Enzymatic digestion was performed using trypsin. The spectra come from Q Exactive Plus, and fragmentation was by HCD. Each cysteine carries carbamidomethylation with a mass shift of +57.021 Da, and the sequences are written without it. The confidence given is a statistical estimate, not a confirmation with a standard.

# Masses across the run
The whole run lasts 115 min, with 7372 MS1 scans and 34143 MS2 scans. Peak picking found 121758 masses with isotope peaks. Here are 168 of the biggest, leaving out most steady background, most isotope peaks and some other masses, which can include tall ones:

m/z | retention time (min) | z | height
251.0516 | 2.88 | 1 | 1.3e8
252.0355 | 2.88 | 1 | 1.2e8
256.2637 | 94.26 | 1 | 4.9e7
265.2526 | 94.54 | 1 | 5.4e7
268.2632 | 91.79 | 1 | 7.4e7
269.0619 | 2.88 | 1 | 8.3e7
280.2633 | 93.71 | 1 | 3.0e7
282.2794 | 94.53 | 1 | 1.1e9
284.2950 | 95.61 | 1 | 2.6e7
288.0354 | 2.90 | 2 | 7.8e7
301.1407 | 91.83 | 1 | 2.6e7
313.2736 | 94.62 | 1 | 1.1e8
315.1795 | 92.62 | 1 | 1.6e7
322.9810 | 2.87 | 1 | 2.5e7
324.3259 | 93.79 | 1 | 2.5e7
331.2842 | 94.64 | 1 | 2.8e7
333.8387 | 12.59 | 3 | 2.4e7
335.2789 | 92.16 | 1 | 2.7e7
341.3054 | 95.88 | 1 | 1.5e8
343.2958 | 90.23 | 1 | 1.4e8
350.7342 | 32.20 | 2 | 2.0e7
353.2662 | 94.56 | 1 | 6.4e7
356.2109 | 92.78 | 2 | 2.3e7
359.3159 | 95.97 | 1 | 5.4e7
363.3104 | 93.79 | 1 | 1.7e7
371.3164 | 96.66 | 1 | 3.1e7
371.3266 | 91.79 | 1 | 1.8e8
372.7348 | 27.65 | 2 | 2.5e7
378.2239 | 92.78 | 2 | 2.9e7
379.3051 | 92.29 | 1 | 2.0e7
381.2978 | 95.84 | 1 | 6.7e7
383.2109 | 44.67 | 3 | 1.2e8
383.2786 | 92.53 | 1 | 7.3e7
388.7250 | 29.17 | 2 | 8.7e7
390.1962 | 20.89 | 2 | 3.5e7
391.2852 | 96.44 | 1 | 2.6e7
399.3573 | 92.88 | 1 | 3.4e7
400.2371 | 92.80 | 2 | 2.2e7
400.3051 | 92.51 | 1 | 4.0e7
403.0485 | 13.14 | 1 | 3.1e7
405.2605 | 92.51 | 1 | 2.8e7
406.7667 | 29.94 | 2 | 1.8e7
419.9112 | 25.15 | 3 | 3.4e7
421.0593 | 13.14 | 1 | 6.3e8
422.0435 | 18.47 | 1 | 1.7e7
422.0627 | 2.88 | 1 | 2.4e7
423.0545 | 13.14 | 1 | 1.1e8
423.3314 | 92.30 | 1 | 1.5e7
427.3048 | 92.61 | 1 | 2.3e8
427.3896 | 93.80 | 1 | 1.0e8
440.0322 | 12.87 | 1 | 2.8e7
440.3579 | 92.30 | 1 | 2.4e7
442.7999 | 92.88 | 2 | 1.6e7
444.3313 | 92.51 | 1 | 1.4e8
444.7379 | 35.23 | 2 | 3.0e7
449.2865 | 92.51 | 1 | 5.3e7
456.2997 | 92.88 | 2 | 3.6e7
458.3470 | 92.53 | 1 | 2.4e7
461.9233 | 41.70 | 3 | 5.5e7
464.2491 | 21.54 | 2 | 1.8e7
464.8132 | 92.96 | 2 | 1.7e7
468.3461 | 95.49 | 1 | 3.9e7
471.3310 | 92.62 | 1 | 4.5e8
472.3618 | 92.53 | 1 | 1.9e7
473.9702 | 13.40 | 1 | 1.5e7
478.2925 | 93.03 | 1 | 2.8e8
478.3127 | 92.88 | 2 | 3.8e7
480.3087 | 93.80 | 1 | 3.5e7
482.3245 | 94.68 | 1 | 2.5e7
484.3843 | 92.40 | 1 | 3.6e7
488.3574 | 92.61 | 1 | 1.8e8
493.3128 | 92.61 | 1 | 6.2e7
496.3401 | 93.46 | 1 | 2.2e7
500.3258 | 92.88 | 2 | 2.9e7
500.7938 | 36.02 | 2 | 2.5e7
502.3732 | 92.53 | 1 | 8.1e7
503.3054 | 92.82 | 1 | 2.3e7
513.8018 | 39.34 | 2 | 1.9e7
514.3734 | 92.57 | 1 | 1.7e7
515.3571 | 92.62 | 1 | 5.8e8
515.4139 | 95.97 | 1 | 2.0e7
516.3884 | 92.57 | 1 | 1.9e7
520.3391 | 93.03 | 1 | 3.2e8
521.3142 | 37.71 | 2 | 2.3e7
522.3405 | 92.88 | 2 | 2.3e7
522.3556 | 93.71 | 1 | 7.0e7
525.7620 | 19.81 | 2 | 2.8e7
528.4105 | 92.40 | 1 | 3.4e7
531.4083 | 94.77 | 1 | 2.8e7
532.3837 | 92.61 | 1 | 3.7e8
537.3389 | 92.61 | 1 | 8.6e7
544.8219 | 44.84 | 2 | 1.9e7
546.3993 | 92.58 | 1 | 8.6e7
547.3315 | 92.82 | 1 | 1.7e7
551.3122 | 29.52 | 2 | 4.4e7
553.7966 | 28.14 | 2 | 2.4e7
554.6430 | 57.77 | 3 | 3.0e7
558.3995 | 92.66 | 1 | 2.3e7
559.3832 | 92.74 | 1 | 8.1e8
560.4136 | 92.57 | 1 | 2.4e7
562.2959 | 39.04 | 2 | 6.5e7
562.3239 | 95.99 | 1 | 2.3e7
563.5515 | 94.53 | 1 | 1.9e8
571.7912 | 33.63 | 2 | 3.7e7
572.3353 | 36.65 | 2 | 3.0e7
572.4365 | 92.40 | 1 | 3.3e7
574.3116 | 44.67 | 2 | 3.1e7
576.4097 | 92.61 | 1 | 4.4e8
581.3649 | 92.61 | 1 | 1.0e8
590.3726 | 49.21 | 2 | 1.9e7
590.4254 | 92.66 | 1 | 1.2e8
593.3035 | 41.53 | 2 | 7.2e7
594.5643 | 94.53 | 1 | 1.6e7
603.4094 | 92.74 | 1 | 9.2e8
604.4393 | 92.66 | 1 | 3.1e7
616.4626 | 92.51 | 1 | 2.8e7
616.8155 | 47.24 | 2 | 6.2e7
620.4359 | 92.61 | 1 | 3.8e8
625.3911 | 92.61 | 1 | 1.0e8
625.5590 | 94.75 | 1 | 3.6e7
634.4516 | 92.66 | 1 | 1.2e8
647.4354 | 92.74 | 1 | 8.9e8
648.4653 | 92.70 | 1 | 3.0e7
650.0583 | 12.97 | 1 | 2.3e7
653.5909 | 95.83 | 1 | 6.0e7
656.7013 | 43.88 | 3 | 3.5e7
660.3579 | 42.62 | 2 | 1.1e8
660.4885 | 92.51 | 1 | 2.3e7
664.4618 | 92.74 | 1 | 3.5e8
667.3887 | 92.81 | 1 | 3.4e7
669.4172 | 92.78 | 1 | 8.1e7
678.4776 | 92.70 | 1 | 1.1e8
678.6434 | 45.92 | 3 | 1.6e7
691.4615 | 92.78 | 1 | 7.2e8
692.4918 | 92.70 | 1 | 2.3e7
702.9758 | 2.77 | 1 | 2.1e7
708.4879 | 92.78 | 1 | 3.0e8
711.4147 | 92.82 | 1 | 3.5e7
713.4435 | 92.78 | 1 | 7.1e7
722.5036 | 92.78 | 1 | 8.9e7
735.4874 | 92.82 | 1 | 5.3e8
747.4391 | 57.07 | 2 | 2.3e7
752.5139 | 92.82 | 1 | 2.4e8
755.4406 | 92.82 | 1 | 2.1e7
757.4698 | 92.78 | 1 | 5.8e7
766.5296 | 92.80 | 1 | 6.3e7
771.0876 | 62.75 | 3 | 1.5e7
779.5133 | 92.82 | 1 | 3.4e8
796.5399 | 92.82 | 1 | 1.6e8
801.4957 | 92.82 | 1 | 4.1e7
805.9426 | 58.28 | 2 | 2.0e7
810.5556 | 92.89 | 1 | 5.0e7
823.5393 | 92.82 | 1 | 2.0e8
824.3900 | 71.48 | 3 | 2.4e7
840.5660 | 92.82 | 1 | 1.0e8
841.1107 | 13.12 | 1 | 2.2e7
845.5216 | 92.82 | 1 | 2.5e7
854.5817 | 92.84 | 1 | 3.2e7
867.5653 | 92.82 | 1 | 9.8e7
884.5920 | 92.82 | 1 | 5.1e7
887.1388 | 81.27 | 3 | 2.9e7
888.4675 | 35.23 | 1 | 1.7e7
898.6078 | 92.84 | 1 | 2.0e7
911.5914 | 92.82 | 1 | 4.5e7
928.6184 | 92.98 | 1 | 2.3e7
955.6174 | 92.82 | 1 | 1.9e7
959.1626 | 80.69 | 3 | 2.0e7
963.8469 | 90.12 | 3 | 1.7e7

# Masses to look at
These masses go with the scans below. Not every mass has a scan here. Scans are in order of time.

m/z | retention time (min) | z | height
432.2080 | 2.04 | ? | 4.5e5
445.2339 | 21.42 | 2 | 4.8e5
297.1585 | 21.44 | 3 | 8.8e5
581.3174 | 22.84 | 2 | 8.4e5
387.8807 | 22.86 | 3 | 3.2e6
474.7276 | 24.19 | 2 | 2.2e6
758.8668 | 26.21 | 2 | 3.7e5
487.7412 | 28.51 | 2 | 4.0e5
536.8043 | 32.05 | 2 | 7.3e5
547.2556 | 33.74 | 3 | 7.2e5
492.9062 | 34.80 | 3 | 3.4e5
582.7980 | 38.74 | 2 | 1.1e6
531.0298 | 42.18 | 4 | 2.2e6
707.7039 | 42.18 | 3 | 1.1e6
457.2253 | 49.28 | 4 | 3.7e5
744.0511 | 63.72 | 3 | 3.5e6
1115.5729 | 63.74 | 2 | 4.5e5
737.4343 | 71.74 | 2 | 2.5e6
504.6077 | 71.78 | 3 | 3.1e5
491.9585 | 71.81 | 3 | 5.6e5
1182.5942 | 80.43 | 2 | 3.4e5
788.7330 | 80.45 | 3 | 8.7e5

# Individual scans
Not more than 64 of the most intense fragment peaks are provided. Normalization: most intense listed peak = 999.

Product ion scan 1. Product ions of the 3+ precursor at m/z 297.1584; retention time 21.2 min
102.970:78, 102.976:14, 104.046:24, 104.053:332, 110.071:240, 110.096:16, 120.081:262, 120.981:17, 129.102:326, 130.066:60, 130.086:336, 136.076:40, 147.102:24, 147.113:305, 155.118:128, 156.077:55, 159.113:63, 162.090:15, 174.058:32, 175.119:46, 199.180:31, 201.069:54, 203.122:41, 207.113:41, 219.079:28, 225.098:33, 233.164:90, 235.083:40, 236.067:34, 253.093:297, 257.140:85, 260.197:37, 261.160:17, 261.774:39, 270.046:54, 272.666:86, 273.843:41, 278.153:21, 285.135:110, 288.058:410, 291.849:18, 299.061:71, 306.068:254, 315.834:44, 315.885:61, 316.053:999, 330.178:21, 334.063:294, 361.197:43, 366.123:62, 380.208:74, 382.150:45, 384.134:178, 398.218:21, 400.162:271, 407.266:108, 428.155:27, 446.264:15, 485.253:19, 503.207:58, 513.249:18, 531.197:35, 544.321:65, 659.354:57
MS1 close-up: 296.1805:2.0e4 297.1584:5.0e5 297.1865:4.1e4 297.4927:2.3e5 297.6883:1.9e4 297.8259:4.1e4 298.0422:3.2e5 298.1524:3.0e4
Ranked matches:
1. VMDHFIK (very high, 99%)
Fragment matches:
130.086  y1-NH3
104.053  imm(M)
129.102  y1-H2O
147.113  y1
400.162  internal-DHF
120.081  imm(F)
110.071  imm(H)
384.134  internal-MDH
407.266  y3
272.666  y4^2
544.321  y4
659.354  y5
203.122  a2
260.197  y2
398.218  internal-HFI
330.178  y5^2
513.249  internal-DHFI

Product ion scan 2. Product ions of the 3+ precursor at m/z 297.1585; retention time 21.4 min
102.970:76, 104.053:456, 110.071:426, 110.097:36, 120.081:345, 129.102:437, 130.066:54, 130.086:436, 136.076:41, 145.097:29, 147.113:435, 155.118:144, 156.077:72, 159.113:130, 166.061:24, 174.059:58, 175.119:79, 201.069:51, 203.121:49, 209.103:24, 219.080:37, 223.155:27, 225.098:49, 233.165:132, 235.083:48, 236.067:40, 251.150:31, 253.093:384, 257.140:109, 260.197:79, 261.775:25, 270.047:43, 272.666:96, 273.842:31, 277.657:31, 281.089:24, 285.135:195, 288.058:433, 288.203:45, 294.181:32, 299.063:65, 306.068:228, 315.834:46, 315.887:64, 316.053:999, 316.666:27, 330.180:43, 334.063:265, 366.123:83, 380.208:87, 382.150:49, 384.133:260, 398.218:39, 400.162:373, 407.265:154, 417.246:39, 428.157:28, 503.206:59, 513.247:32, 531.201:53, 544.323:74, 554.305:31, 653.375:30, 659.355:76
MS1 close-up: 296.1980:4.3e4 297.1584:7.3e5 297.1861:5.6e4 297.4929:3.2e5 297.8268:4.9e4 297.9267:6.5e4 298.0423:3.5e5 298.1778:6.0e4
Same precursor as scan 1 and at about the same time. Recurring here: that scan's y1, y2, y3, y4, y4^2, y5 and y5^2.
Ranked matches:
1. VMDHFIK (very high, 98%)
Fragment matches:
104.053  imm(M)
129.102  y1-H2O
130.086  y1-NH3
147.113  y1
110.071  imm(H)
400.162  internal-DHF
120.081  imm(F)
384.133  internal-MDH
407.265  y3
272.666  y4^2
260.197  y2
659.355  y5
544.323  y4
531.201  internal-MDHF
203.121  a2
330.180  y5^2
398.218  internal-HFI
513.247  internal-DHFI

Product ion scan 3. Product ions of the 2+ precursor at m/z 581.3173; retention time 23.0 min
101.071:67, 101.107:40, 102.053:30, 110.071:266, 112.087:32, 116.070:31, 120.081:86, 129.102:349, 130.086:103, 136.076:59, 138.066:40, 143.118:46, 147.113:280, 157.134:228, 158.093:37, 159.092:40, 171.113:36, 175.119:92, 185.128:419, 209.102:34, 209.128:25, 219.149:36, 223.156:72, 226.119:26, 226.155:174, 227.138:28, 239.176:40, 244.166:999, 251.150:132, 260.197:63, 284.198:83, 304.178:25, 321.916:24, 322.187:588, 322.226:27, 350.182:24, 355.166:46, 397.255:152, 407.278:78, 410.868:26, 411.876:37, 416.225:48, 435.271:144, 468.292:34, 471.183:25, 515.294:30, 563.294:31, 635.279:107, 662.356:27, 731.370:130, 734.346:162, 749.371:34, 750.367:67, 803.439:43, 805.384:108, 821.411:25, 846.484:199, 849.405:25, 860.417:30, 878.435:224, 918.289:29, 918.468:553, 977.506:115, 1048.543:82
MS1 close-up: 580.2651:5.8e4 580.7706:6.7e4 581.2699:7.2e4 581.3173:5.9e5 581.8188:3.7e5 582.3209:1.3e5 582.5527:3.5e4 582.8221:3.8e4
Ranked matches:
1. IAVFSERDPK (very high, 99%)
Fragment matches:
244.166  y2
918.468  b8
185.128  b2
129.102  y1-H2O
147.113  y1
157.134  a2
878.435  y7
226.155  y2-H2O
731.370  y6
977.506  y8
130.086  y1-NH3
120.081  imm(F)
284.198  b3
1048.543  y9
143.118  internal-AV-CO
803.439  b7
101.107  imm(K)
171.113  internal-AV
112.087  imm(R-NH3)
515.294  y4
227.138  y2-NH3

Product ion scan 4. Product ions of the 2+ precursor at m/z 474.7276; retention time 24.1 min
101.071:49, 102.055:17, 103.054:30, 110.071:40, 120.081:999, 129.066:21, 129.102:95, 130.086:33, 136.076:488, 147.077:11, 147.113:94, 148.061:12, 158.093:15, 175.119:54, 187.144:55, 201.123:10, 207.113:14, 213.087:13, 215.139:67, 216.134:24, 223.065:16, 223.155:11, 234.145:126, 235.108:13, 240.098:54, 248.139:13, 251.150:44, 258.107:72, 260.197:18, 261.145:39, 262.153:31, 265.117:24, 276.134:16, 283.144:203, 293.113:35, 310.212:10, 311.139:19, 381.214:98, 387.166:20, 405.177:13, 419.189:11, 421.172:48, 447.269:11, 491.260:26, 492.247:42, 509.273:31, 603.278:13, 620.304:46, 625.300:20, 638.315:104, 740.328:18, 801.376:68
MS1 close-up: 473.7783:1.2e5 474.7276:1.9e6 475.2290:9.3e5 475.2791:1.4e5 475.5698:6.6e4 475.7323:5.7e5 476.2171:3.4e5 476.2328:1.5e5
Ranked matches: no confident match

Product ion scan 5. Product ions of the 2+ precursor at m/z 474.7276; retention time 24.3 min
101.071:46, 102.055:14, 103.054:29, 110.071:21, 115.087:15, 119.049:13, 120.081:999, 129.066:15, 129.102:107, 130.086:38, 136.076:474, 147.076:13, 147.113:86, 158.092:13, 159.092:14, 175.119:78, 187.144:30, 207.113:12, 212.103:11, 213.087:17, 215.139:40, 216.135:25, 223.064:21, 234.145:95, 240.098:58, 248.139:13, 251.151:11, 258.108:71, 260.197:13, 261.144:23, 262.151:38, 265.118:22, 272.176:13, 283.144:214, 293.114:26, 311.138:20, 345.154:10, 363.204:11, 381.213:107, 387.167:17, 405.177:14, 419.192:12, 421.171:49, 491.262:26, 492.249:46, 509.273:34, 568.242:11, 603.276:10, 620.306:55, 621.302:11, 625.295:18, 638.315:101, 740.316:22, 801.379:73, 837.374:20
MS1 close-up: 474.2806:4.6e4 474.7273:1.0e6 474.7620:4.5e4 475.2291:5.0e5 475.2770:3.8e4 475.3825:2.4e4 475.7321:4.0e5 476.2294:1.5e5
Ranked matches: unidentified

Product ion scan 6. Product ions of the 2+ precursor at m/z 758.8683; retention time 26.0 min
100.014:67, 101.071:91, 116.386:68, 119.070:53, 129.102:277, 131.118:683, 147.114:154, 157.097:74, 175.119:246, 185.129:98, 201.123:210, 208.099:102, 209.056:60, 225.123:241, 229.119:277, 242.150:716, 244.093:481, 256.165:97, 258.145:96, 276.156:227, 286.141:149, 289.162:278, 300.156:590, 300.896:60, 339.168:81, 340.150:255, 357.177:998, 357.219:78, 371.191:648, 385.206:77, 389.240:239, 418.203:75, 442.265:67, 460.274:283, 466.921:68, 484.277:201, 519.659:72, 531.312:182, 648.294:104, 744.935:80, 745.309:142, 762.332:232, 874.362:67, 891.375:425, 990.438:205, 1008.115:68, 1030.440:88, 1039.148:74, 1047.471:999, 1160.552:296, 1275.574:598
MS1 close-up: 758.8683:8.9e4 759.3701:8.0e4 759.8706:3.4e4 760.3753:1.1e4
Ranked matches: no confident match

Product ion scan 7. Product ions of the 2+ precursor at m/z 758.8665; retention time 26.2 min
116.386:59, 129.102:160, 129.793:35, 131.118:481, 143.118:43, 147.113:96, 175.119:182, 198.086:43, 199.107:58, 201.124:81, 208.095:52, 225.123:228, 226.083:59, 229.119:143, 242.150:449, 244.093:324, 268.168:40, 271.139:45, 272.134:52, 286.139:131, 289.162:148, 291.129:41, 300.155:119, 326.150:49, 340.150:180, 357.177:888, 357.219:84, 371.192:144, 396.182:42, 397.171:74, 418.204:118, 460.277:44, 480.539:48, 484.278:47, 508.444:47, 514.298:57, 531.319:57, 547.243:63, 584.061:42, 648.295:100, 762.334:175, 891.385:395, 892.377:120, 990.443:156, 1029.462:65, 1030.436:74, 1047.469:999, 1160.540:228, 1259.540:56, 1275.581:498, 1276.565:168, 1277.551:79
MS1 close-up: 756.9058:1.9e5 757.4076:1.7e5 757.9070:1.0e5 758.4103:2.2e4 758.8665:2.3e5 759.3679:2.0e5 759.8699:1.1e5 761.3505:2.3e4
Ranked matches: no confident match

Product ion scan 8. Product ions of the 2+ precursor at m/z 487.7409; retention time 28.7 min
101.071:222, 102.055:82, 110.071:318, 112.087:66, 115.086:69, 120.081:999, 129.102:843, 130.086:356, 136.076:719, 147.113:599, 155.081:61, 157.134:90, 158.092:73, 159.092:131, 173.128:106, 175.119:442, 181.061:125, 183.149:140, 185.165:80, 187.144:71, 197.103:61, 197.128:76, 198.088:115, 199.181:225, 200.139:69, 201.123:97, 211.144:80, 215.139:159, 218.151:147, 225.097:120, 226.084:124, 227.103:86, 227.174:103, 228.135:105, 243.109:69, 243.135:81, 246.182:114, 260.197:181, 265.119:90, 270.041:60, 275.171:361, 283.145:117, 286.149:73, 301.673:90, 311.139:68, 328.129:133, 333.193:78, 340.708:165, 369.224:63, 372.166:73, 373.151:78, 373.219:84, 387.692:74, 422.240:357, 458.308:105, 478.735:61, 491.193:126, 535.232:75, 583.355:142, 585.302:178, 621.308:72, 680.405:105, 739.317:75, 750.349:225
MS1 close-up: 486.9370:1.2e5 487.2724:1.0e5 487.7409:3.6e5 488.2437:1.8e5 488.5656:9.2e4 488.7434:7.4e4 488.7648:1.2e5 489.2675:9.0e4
Ranked matches:
1. QNFYFGAK (high, 95%)
Fragment matches:
120.081  imm(F)
129.102  y1-H2O
136.076  imm(Y)
147.113  y1
275.171  y3
422.240  y4
130.086  y1-NH3
101.071  a1
585.302  y5
218.151  y2
226.084  b2-NH3
225.097  b2-H2O
283.145  internal-FY-CO
201.123  y2-NH3
373.151  b3-NH3
535.232  b4-H2O
739.317  b6-H2O
372.166  b3-H2O
243.109  b2
200.139  y2-H2O
311.139  internal-FY
478.735  precursor-H2O^2

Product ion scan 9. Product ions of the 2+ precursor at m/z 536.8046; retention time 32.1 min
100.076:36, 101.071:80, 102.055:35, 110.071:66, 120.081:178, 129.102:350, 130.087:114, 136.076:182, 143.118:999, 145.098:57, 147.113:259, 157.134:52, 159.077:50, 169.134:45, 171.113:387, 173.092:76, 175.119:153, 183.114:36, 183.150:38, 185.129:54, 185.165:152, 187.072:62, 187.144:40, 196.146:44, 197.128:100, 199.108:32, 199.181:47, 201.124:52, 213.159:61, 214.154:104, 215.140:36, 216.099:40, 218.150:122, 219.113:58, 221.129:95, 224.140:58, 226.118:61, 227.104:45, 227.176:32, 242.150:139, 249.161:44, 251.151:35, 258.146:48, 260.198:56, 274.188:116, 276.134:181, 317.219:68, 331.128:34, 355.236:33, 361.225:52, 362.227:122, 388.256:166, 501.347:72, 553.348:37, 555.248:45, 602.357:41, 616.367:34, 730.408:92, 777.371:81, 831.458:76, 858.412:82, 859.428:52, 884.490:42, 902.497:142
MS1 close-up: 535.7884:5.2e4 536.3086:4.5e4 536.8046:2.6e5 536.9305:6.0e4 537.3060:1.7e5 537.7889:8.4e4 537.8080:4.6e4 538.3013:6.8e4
Ranked matches: none found

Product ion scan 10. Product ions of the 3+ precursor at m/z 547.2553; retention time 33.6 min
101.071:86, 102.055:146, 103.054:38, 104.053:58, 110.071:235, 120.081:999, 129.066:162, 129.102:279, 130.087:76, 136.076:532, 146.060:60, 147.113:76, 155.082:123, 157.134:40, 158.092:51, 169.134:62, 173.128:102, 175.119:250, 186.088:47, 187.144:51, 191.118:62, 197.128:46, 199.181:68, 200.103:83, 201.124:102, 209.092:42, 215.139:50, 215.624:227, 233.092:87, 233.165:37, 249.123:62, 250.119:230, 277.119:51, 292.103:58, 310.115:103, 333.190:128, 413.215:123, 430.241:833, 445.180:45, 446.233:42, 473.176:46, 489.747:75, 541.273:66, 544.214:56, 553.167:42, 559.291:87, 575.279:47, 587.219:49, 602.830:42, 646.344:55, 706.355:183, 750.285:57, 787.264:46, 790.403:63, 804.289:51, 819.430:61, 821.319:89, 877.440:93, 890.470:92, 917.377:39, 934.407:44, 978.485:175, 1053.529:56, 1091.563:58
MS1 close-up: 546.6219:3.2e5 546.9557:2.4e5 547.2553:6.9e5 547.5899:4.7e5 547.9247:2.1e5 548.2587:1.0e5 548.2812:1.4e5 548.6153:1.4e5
Ranked matches:
1. NYGDHYAIFEPGTR (very high, 99%)
Fragment matches:
120.081  imm(F)
430.241  y4
136.076  imm(Y)
175.119  y1
110.071  imm(H)
250.119  a2
215.624  y4^2
706.355  y6
102.055  imm(E)
333.190  y3
413.215  y4-NH3
155.082  internal-PG
310.115  internal-GDH
890.470  y8
821.319  b7
559.291  y5
541.273  y5-H2O
249.123  internal-FE-CO
819.430  y7
750.285  b6
1053.529  y9
158.092  y1-NH3
804.289  b7-NH3
277.119  internal-FE
587.219  b5
473.176  internal-YGDH
934.407  b8
917.377  b8-NH3

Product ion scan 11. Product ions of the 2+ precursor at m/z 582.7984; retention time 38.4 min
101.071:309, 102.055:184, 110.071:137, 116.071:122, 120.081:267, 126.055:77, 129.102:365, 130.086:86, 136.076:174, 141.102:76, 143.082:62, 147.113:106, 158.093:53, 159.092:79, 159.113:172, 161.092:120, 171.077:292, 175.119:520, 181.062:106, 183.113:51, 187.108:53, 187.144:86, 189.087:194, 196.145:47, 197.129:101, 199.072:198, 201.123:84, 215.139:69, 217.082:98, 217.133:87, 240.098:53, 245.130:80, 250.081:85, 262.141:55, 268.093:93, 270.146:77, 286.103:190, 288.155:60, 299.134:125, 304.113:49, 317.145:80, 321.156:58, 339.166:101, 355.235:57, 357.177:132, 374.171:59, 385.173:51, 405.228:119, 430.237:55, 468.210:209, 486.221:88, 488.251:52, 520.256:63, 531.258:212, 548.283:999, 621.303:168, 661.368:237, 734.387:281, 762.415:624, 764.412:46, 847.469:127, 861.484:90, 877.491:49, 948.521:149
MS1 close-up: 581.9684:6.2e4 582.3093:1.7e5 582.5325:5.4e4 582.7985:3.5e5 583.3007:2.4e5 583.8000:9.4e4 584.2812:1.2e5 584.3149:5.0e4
Ranked matches:
1. ESSVTIPFER (very high, 99%)
Fragment matches:
548.283  y4
762.415  y6
175.119  y1
120.081  imm(F)
661.368  y5
531.258  y4-NH3
199.072  b2-H2O
189.087  a2
286.103  b3-H2O
102.055  a1
159.113  internal-SV-CO
948.521  y8
197.129  internal-TI-H2O
217.082  b2
861.484  y7
486.221  b5-H2O
217.133  internal-PF-CO
187.144  internal-TI-CO
201.123  internal-VT
245.130  internal-PF
270.146  internal-SVT-H2O
215.139  internal-TI
288.155  internal-SVT
374.171  internal-PFE
158.093  y1-NH3
187.108  internal-SV
183.113  internal-VT-H2O
385.173  b4-H2O
304.113  b3

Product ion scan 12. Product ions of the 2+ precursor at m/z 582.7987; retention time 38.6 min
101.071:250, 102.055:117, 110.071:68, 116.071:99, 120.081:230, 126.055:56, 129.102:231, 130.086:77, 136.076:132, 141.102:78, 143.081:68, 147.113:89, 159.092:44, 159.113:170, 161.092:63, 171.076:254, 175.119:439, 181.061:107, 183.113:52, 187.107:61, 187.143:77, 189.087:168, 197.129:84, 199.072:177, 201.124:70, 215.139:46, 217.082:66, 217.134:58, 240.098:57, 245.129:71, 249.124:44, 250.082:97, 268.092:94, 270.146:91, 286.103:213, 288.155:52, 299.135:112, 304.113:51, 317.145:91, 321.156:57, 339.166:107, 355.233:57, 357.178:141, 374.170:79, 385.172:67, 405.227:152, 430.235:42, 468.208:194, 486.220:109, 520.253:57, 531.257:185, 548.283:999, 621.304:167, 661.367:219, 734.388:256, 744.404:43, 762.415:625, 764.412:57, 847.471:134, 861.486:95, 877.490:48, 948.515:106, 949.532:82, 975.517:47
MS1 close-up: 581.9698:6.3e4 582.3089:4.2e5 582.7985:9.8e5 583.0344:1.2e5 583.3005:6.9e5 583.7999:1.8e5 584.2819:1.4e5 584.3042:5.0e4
Same precursor as scan 11 and at about the same time. The peaks in common include that scan's b2, b3, y1, y4, y5, y6, y7 and y8.
Ranked matches:
1. ESSVTIPFER (very high, 99%)
Fragment matches:
548.283  y4
762.415  y6
175.119  y1
120.081  imm(F)
661.367  y5
286.103  b3-H2O
531.257  y4-NH3
199.072  b2-H2O
159.113  internal-SV-CO
189.087  a2
102.055  a1
486.220  b5-H2O
948.515  y8
861.486  y7
270.146  internal-SVT-H2O
197.129  internal-TI-H2O
374.170  internal-PFE
187.143  internal-TI-CO
245.129  internal-PF
201.124  internal-VT
385.172  b4-H2O
217.082  b2
187.107  internal-SV
217.134  internal-PF-CO
183.113  internal-VT-H2O
288.155  internal-SVT
304.113  b3
215.139  internal-TI
744.404  y6-H2O

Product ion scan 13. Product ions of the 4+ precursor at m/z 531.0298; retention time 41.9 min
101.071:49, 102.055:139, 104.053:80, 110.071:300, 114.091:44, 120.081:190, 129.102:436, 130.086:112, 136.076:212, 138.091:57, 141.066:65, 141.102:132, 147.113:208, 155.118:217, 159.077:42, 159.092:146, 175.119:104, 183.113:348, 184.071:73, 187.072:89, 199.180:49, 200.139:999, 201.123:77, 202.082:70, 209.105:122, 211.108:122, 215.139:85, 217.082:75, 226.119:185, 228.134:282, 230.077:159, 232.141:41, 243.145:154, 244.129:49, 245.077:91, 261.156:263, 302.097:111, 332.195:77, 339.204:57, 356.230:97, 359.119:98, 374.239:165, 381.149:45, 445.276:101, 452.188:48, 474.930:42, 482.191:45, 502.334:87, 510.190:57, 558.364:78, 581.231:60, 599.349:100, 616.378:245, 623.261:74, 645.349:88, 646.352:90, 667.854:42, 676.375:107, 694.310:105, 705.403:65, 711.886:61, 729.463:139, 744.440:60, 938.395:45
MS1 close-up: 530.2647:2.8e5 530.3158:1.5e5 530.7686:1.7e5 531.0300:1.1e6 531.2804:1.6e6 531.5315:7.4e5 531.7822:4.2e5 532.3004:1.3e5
Ranked matches:
1. NLNDEIAHQDELINKLNK (very high, 99%)
Fragment matches:
200.139  a2
129.102  y1-H2O
110.071  imm(H)
228.134  b2
261.156  y2
616.378  y5
147.113  y1
374.239  y3
230.077  internal-ND
243.145  y2-H2O
729.463  y6
102.055  imm(E)
209.105  internal-AH
211.108  b2-NH3
130.086  y1-NH3
676.375  y11^2
599.349  y5-NH3
359.119  internal-NDE
356.230  y3-H2O
245.077  internal-DE
502.334  y4
217.082  internal-DE-CO
202.082  internal-ND-CO
711.886  y12^2
101.071  imm(Q)
244.129  y2-NH3
452.188  internal-AHQD
381.149  internal-HQD
474.930  y12^3
667.854  y11-NH3^2

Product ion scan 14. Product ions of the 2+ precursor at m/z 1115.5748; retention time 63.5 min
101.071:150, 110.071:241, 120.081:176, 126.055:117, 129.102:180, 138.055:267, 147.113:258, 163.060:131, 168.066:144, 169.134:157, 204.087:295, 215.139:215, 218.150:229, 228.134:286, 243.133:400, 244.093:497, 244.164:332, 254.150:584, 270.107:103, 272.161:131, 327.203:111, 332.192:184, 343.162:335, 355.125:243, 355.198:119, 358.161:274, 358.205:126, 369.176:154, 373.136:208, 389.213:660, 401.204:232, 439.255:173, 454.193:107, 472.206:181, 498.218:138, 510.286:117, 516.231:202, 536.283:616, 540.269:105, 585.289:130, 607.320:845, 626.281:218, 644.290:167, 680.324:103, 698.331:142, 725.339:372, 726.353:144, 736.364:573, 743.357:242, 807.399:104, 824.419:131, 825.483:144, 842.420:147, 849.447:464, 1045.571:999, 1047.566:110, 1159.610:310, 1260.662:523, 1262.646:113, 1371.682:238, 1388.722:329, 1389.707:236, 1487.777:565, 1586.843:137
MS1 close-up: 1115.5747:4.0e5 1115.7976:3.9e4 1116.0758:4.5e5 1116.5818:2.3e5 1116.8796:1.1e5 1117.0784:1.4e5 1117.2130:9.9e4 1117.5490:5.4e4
Ranked matches: not identified

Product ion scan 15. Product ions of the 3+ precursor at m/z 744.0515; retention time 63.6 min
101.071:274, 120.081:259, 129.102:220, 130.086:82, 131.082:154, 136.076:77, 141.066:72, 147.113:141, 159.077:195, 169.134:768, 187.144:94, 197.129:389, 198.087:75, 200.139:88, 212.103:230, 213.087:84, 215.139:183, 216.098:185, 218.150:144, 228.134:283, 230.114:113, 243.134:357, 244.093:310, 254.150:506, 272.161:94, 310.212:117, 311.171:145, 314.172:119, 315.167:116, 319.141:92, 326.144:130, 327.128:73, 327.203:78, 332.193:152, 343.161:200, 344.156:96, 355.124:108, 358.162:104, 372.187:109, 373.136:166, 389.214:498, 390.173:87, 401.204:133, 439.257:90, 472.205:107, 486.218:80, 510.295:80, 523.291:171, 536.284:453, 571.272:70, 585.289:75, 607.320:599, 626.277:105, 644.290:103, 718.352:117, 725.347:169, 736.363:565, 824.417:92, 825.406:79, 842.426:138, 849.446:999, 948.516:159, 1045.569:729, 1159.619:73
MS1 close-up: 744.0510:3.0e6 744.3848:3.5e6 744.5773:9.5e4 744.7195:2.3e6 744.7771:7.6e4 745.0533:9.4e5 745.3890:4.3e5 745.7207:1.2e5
Ranked matches: no confident match

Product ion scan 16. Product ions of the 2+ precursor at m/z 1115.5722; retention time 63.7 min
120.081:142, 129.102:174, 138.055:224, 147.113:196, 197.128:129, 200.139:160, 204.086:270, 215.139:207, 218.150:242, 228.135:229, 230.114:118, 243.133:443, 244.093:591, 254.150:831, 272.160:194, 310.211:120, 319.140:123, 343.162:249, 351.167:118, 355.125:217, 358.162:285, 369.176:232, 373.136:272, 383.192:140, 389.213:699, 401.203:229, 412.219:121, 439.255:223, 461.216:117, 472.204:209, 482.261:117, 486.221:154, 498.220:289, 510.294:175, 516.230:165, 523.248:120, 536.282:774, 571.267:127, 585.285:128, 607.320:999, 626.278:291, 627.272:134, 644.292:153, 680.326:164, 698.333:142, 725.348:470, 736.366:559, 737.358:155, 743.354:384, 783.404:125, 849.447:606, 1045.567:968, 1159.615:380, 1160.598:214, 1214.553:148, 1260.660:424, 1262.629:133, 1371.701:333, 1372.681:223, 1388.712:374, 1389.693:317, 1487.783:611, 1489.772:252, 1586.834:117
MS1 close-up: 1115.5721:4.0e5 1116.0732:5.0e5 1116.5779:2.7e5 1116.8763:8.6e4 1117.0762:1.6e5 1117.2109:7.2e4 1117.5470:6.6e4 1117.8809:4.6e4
Ranked matches: no confident match

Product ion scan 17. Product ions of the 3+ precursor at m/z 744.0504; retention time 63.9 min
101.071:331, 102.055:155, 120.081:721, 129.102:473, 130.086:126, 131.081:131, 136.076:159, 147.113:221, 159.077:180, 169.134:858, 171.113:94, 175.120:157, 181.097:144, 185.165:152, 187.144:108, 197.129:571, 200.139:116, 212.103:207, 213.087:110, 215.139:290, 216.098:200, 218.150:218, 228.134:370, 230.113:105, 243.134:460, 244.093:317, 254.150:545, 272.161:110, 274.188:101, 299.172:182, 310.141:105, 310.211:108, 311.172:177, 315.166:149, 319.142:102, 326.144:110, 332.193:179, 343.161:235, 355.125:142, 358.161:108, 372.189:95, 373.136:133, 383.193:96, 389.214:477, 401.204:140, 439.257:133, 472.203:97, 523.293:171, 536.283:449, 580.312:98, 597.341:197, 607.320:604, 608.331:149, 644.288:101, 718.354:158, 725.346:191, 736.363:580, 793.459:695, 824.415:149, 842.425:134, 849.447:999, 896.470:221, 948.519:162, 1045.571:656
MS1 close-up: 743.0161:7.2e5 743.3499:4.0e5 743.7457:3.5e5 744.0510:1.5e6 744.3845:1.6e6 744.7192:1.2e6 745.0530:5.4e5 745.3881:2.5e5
Ranked matches: unassigned

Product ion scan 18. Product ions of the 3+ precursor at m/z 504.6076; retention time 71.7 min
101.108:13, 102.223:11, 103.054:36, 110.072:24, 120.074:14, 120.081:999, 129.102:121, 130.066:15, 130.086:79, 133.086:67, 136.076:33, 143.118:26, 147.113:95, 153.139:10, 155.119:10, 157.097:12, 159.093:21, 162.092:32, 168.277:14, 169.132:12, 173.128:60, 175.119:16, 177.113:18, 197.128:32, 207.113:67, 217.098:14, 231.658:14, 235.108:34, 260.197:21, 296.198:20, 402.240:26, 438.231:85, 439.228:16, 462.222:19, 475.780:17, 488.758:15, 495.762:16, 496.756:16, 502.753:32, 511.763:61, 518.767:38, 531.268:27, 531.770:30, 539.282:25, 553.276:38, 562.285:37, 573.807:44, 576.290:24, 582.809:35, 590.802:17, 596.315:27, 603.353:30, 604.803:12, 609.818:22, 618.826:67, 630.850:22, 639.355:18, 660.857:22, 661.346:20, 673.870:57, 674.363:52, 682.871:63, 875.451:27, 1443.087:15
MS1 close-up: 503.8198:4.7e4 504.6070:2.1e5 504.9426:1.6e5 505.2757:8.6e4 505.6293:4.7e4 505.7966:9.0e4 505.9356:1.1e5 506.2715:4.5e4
Ranked matches:
1. FSIPVVLLDETLK with a calcium ion in place of two protons (+37.947 Da) (unlocalised) (low, 40%)
Fragment matches:
120.081  imm(F)
129.102  y1-H2O
147.113  y1
130.086  y1-NH3
207.113  a2
682.871  y12^2
673.870  y12-H2O^2
674.363  y12-NH3^2
573.807  y10-H2O^2
582.809  y10^2
235.108  b2
197.128  internal-PV
260.197  y2
296.198  internal-PVV
639.355  y11^2
217.098  b2-H2O
101.108  imm(K)
169.132  internal-PV-CO

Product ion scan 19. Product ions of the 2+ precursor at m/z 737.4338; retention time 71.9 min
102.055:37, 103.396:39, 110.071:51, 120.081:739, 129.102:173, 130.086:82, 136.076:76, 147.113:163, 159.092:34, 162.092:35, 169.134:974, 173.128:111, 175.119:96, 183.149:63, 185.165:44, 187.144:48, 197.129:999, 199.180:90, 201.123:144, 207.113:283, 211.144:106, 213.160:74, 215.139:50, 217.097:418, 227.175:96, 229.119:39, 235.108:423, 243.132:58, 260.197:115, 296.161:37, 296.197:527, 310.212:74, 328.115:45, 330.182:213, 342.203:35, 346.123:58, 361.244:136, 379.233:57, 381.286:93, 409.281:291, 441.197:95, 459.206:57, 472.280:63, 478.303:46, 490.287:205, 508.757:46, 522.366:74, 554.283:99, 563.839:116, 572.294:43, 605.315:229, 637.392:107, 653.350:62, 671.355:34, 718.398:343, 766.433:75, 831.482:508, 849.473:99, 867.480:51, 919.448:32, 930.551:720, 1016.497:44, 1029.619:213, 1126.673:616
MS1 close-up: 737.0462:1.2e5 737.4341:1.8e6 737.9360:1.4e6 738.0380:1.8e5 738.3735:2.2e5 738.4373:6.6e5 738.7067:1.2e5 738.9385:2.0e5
Ranked matches:
1. FSIPVVLLDETLK (very high, 99%)
Fragment matches:
197.129  internal-PV
169.134  internal-PV-CO
120.081  imm(F)
930.551  y8
1126.673  y10
296.197  internal-PVV
831.482  y7
235.108  b2
217.097  b2-H2O
718.398  y6
409.281  internal-IPVV
207.113  a2
605.315  y5
1029.619  y9
330.182  b3-H2O
490.287  y4
129.102  y1-H2O
147.113  y1
201.123  internal-SI
361.244  y3
563.839  y10^2
260.197  y2
173.128  internal-SI-CO
637.392  internal-PVVLLD
211.144  internal-IP
227.175  internal-LL
199.180  internal-LL-CO
130.086  y1-NH3
522.366  internal-PVVLL
213.160  internal-VL
310.212  internal-IPV
472.280  y4-H2O
183.149  internal-IP-CO
346.123  internal-DET
459.206  internal-LDET
215.139  internal-TL
187.144  internal-TL-CO
328.115  internal-DET-H2O
185.165  internal-VL-CO
229.119  internal-LD
102.055  imm(E)
342.203  internal-LLD

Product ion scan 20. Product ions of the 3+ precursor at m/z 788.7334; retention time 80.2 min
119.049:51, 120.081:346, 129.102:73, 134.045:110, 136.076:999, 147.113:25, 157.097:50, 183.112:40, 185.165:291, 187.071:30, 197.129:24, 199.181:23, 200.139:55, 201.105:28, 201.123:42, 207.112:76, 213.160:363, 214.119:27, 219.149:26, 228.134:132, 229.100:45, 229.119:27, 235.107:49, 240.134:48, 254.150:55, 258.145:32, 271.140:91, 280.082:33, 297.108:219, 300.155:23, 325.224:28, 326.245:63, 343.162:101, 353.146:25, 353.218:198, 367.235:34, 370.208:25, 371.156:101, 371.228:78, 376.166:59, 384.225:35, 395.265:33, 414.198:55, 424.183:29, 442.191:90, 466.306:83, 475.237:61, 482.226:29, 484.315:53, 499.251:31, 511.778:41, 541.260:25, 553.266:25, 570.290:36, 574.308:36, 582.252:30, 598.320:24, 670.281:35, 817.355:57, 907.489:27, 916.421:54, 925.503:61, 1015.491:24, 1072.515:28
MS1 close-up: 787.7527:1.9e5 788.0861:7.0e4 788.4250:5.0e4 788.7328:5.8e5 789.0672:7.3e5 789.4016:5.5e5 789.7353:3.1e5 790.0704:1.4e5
Ranked matches:
1. VIISAPSADAPMFVVGVNLDAYD (high, 90%)
Fragment matches:
136.076  imm(Y)
213.160  b2
120.081  imm(F)
185.165  a2
297.108  y2
228.134  internal-NL
134.045  y1
343.162  internal-NLD
371.156  internal-PSAD
271.140  internal-GVN
442.191  internal-PSADA
466.306  b5-H2O
207.112  internal-AY-CO
129.102  internal-VG-CO
326.245  b3
475.237  internal-PMFV
925.503  b10
376.166  internal-PMF
414.198  internal-NLDA
200.139  internal-NL-CO
484.315  b5
157.097  internal-VG
235.107  internal-AY
229.100  internal-PM
201.123  internal-IS
183.112  internal-IS-H2O
574.308  internal-PMFVV
384.225  internal-GVNL
395.265  b4-H2O
187.071  internal-AD
201.105  internal-PM-CO
229.119  internal-LD
214.119  internal-VN
907.489  b10-H2O
370.208  internal-VGVN
300.155  internal-LDA

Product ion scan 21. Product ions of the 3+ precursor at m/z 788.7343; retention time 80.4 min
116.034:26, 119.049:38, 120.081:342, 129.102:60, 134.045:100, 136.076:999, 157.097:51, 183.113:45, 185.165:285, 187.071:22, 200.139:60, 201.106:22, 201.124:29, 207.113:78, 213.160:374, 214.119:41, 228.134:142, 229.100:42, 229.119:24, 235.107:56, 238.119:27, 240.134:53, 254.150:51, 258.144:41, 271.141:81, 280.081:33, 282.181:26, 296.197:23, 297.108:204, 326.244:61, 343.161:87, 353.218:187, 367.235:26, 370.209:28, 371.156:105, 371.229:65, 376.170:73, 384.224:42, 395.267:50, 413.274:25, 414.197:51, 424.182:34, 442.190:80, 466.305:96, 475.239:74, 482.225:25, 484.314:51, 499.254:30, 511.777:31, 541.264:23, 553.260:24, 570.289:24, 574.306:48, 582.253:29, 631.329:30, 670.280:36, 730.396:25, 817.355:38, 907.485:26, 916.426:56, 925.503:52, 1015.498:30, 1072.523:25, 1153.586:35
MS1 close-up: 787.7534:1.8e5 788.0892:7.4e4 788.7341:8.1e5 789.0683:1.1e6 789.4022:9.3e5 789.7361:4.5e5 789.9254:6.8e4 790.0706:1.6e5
Same precursor as scan 20 and at about the same time. Recurring here: that scan's b2, b3, b5, b10, y1 and y2.
Ranked matches:
1. VIISAPSADAPMFVVGVNLDAYD (high, 90%)
Fragment matches:
136.076  imm(Y)
213.160  b2
120.081  imm(F)
185.165  a2
297.108  y2
228.134  internal-NL
371.156  internal-PSAD
134.045  y1
466.305  b5-H2O
343.161  internal-NLD
271.141  internal-GVN
207.113  internal-AY-CO
475.239  internal-PMFV
376.170  internal-PMF
326.244  b3
129.102  internal-VG-CO
200.139  internal-NL-CO
235.107  internal-AY
925.503  b10
484.314  b5
157.097  internal-VG
414.197  internal-NLDA
395.267  b4-H2O
574.306  internal-PMFVV
183.113  internal-IS-H2O
229.100  internal-PM
384.224  internal-GVNL
214.119  internal-VN
1153.586  b12
631.329  internal-PMFVVG
201.124  internal-IS
370.209  internal-VGVN
116.034  y1-H2O
907.485  b10-H2O
413.274  b4
229.119  internal-LD
201.106  internal-PM-CO
187.071  internal-AD

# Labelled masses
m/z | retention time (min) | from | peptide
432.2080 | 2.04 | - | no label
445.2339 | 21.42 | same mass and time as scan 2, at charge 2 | VMDHFIK
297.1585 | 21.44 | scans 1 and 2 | VMDHFIK
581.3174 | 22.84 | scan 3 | IAVFSERDPK
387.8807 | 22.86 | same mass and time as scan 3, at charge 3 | IAVFSERDPK
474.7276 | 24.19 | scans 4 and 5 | no label
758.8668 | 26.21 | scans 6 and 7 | no label
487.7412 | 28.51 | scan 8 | QNFYFGAK
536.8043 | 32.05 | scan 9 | no label
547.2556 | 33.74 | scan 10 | NYGDHYAIFEPGTR
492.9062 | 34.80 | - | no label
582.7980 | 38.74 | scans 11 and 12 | ESSVTIPFER
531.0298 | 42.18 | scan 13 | NLNDEIAHQDELINKLNK
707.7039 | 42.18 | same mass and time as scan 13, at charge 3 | NLNDEIAHQDELINKLNK
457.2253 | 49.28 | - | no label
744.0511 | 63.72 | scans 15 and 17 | no label
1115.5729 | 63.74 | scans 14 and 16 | no label
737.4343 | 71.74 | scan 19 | FSIPVVLLDETLK
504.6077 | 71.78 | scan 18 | FSIPVVLLDETLK with a calcium ion in place of two protons (+37.947 Da) (unlocalised) (only a guess)
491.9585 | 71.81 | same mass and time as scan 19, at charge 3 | FSIPVVLLDETLK
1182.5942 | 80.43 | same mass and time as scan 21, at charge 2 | VIISAPSADAPMFVVGVNLDAYD
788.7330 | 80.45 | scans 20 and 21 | VIISAPSADAPMFVVGVNLDAYD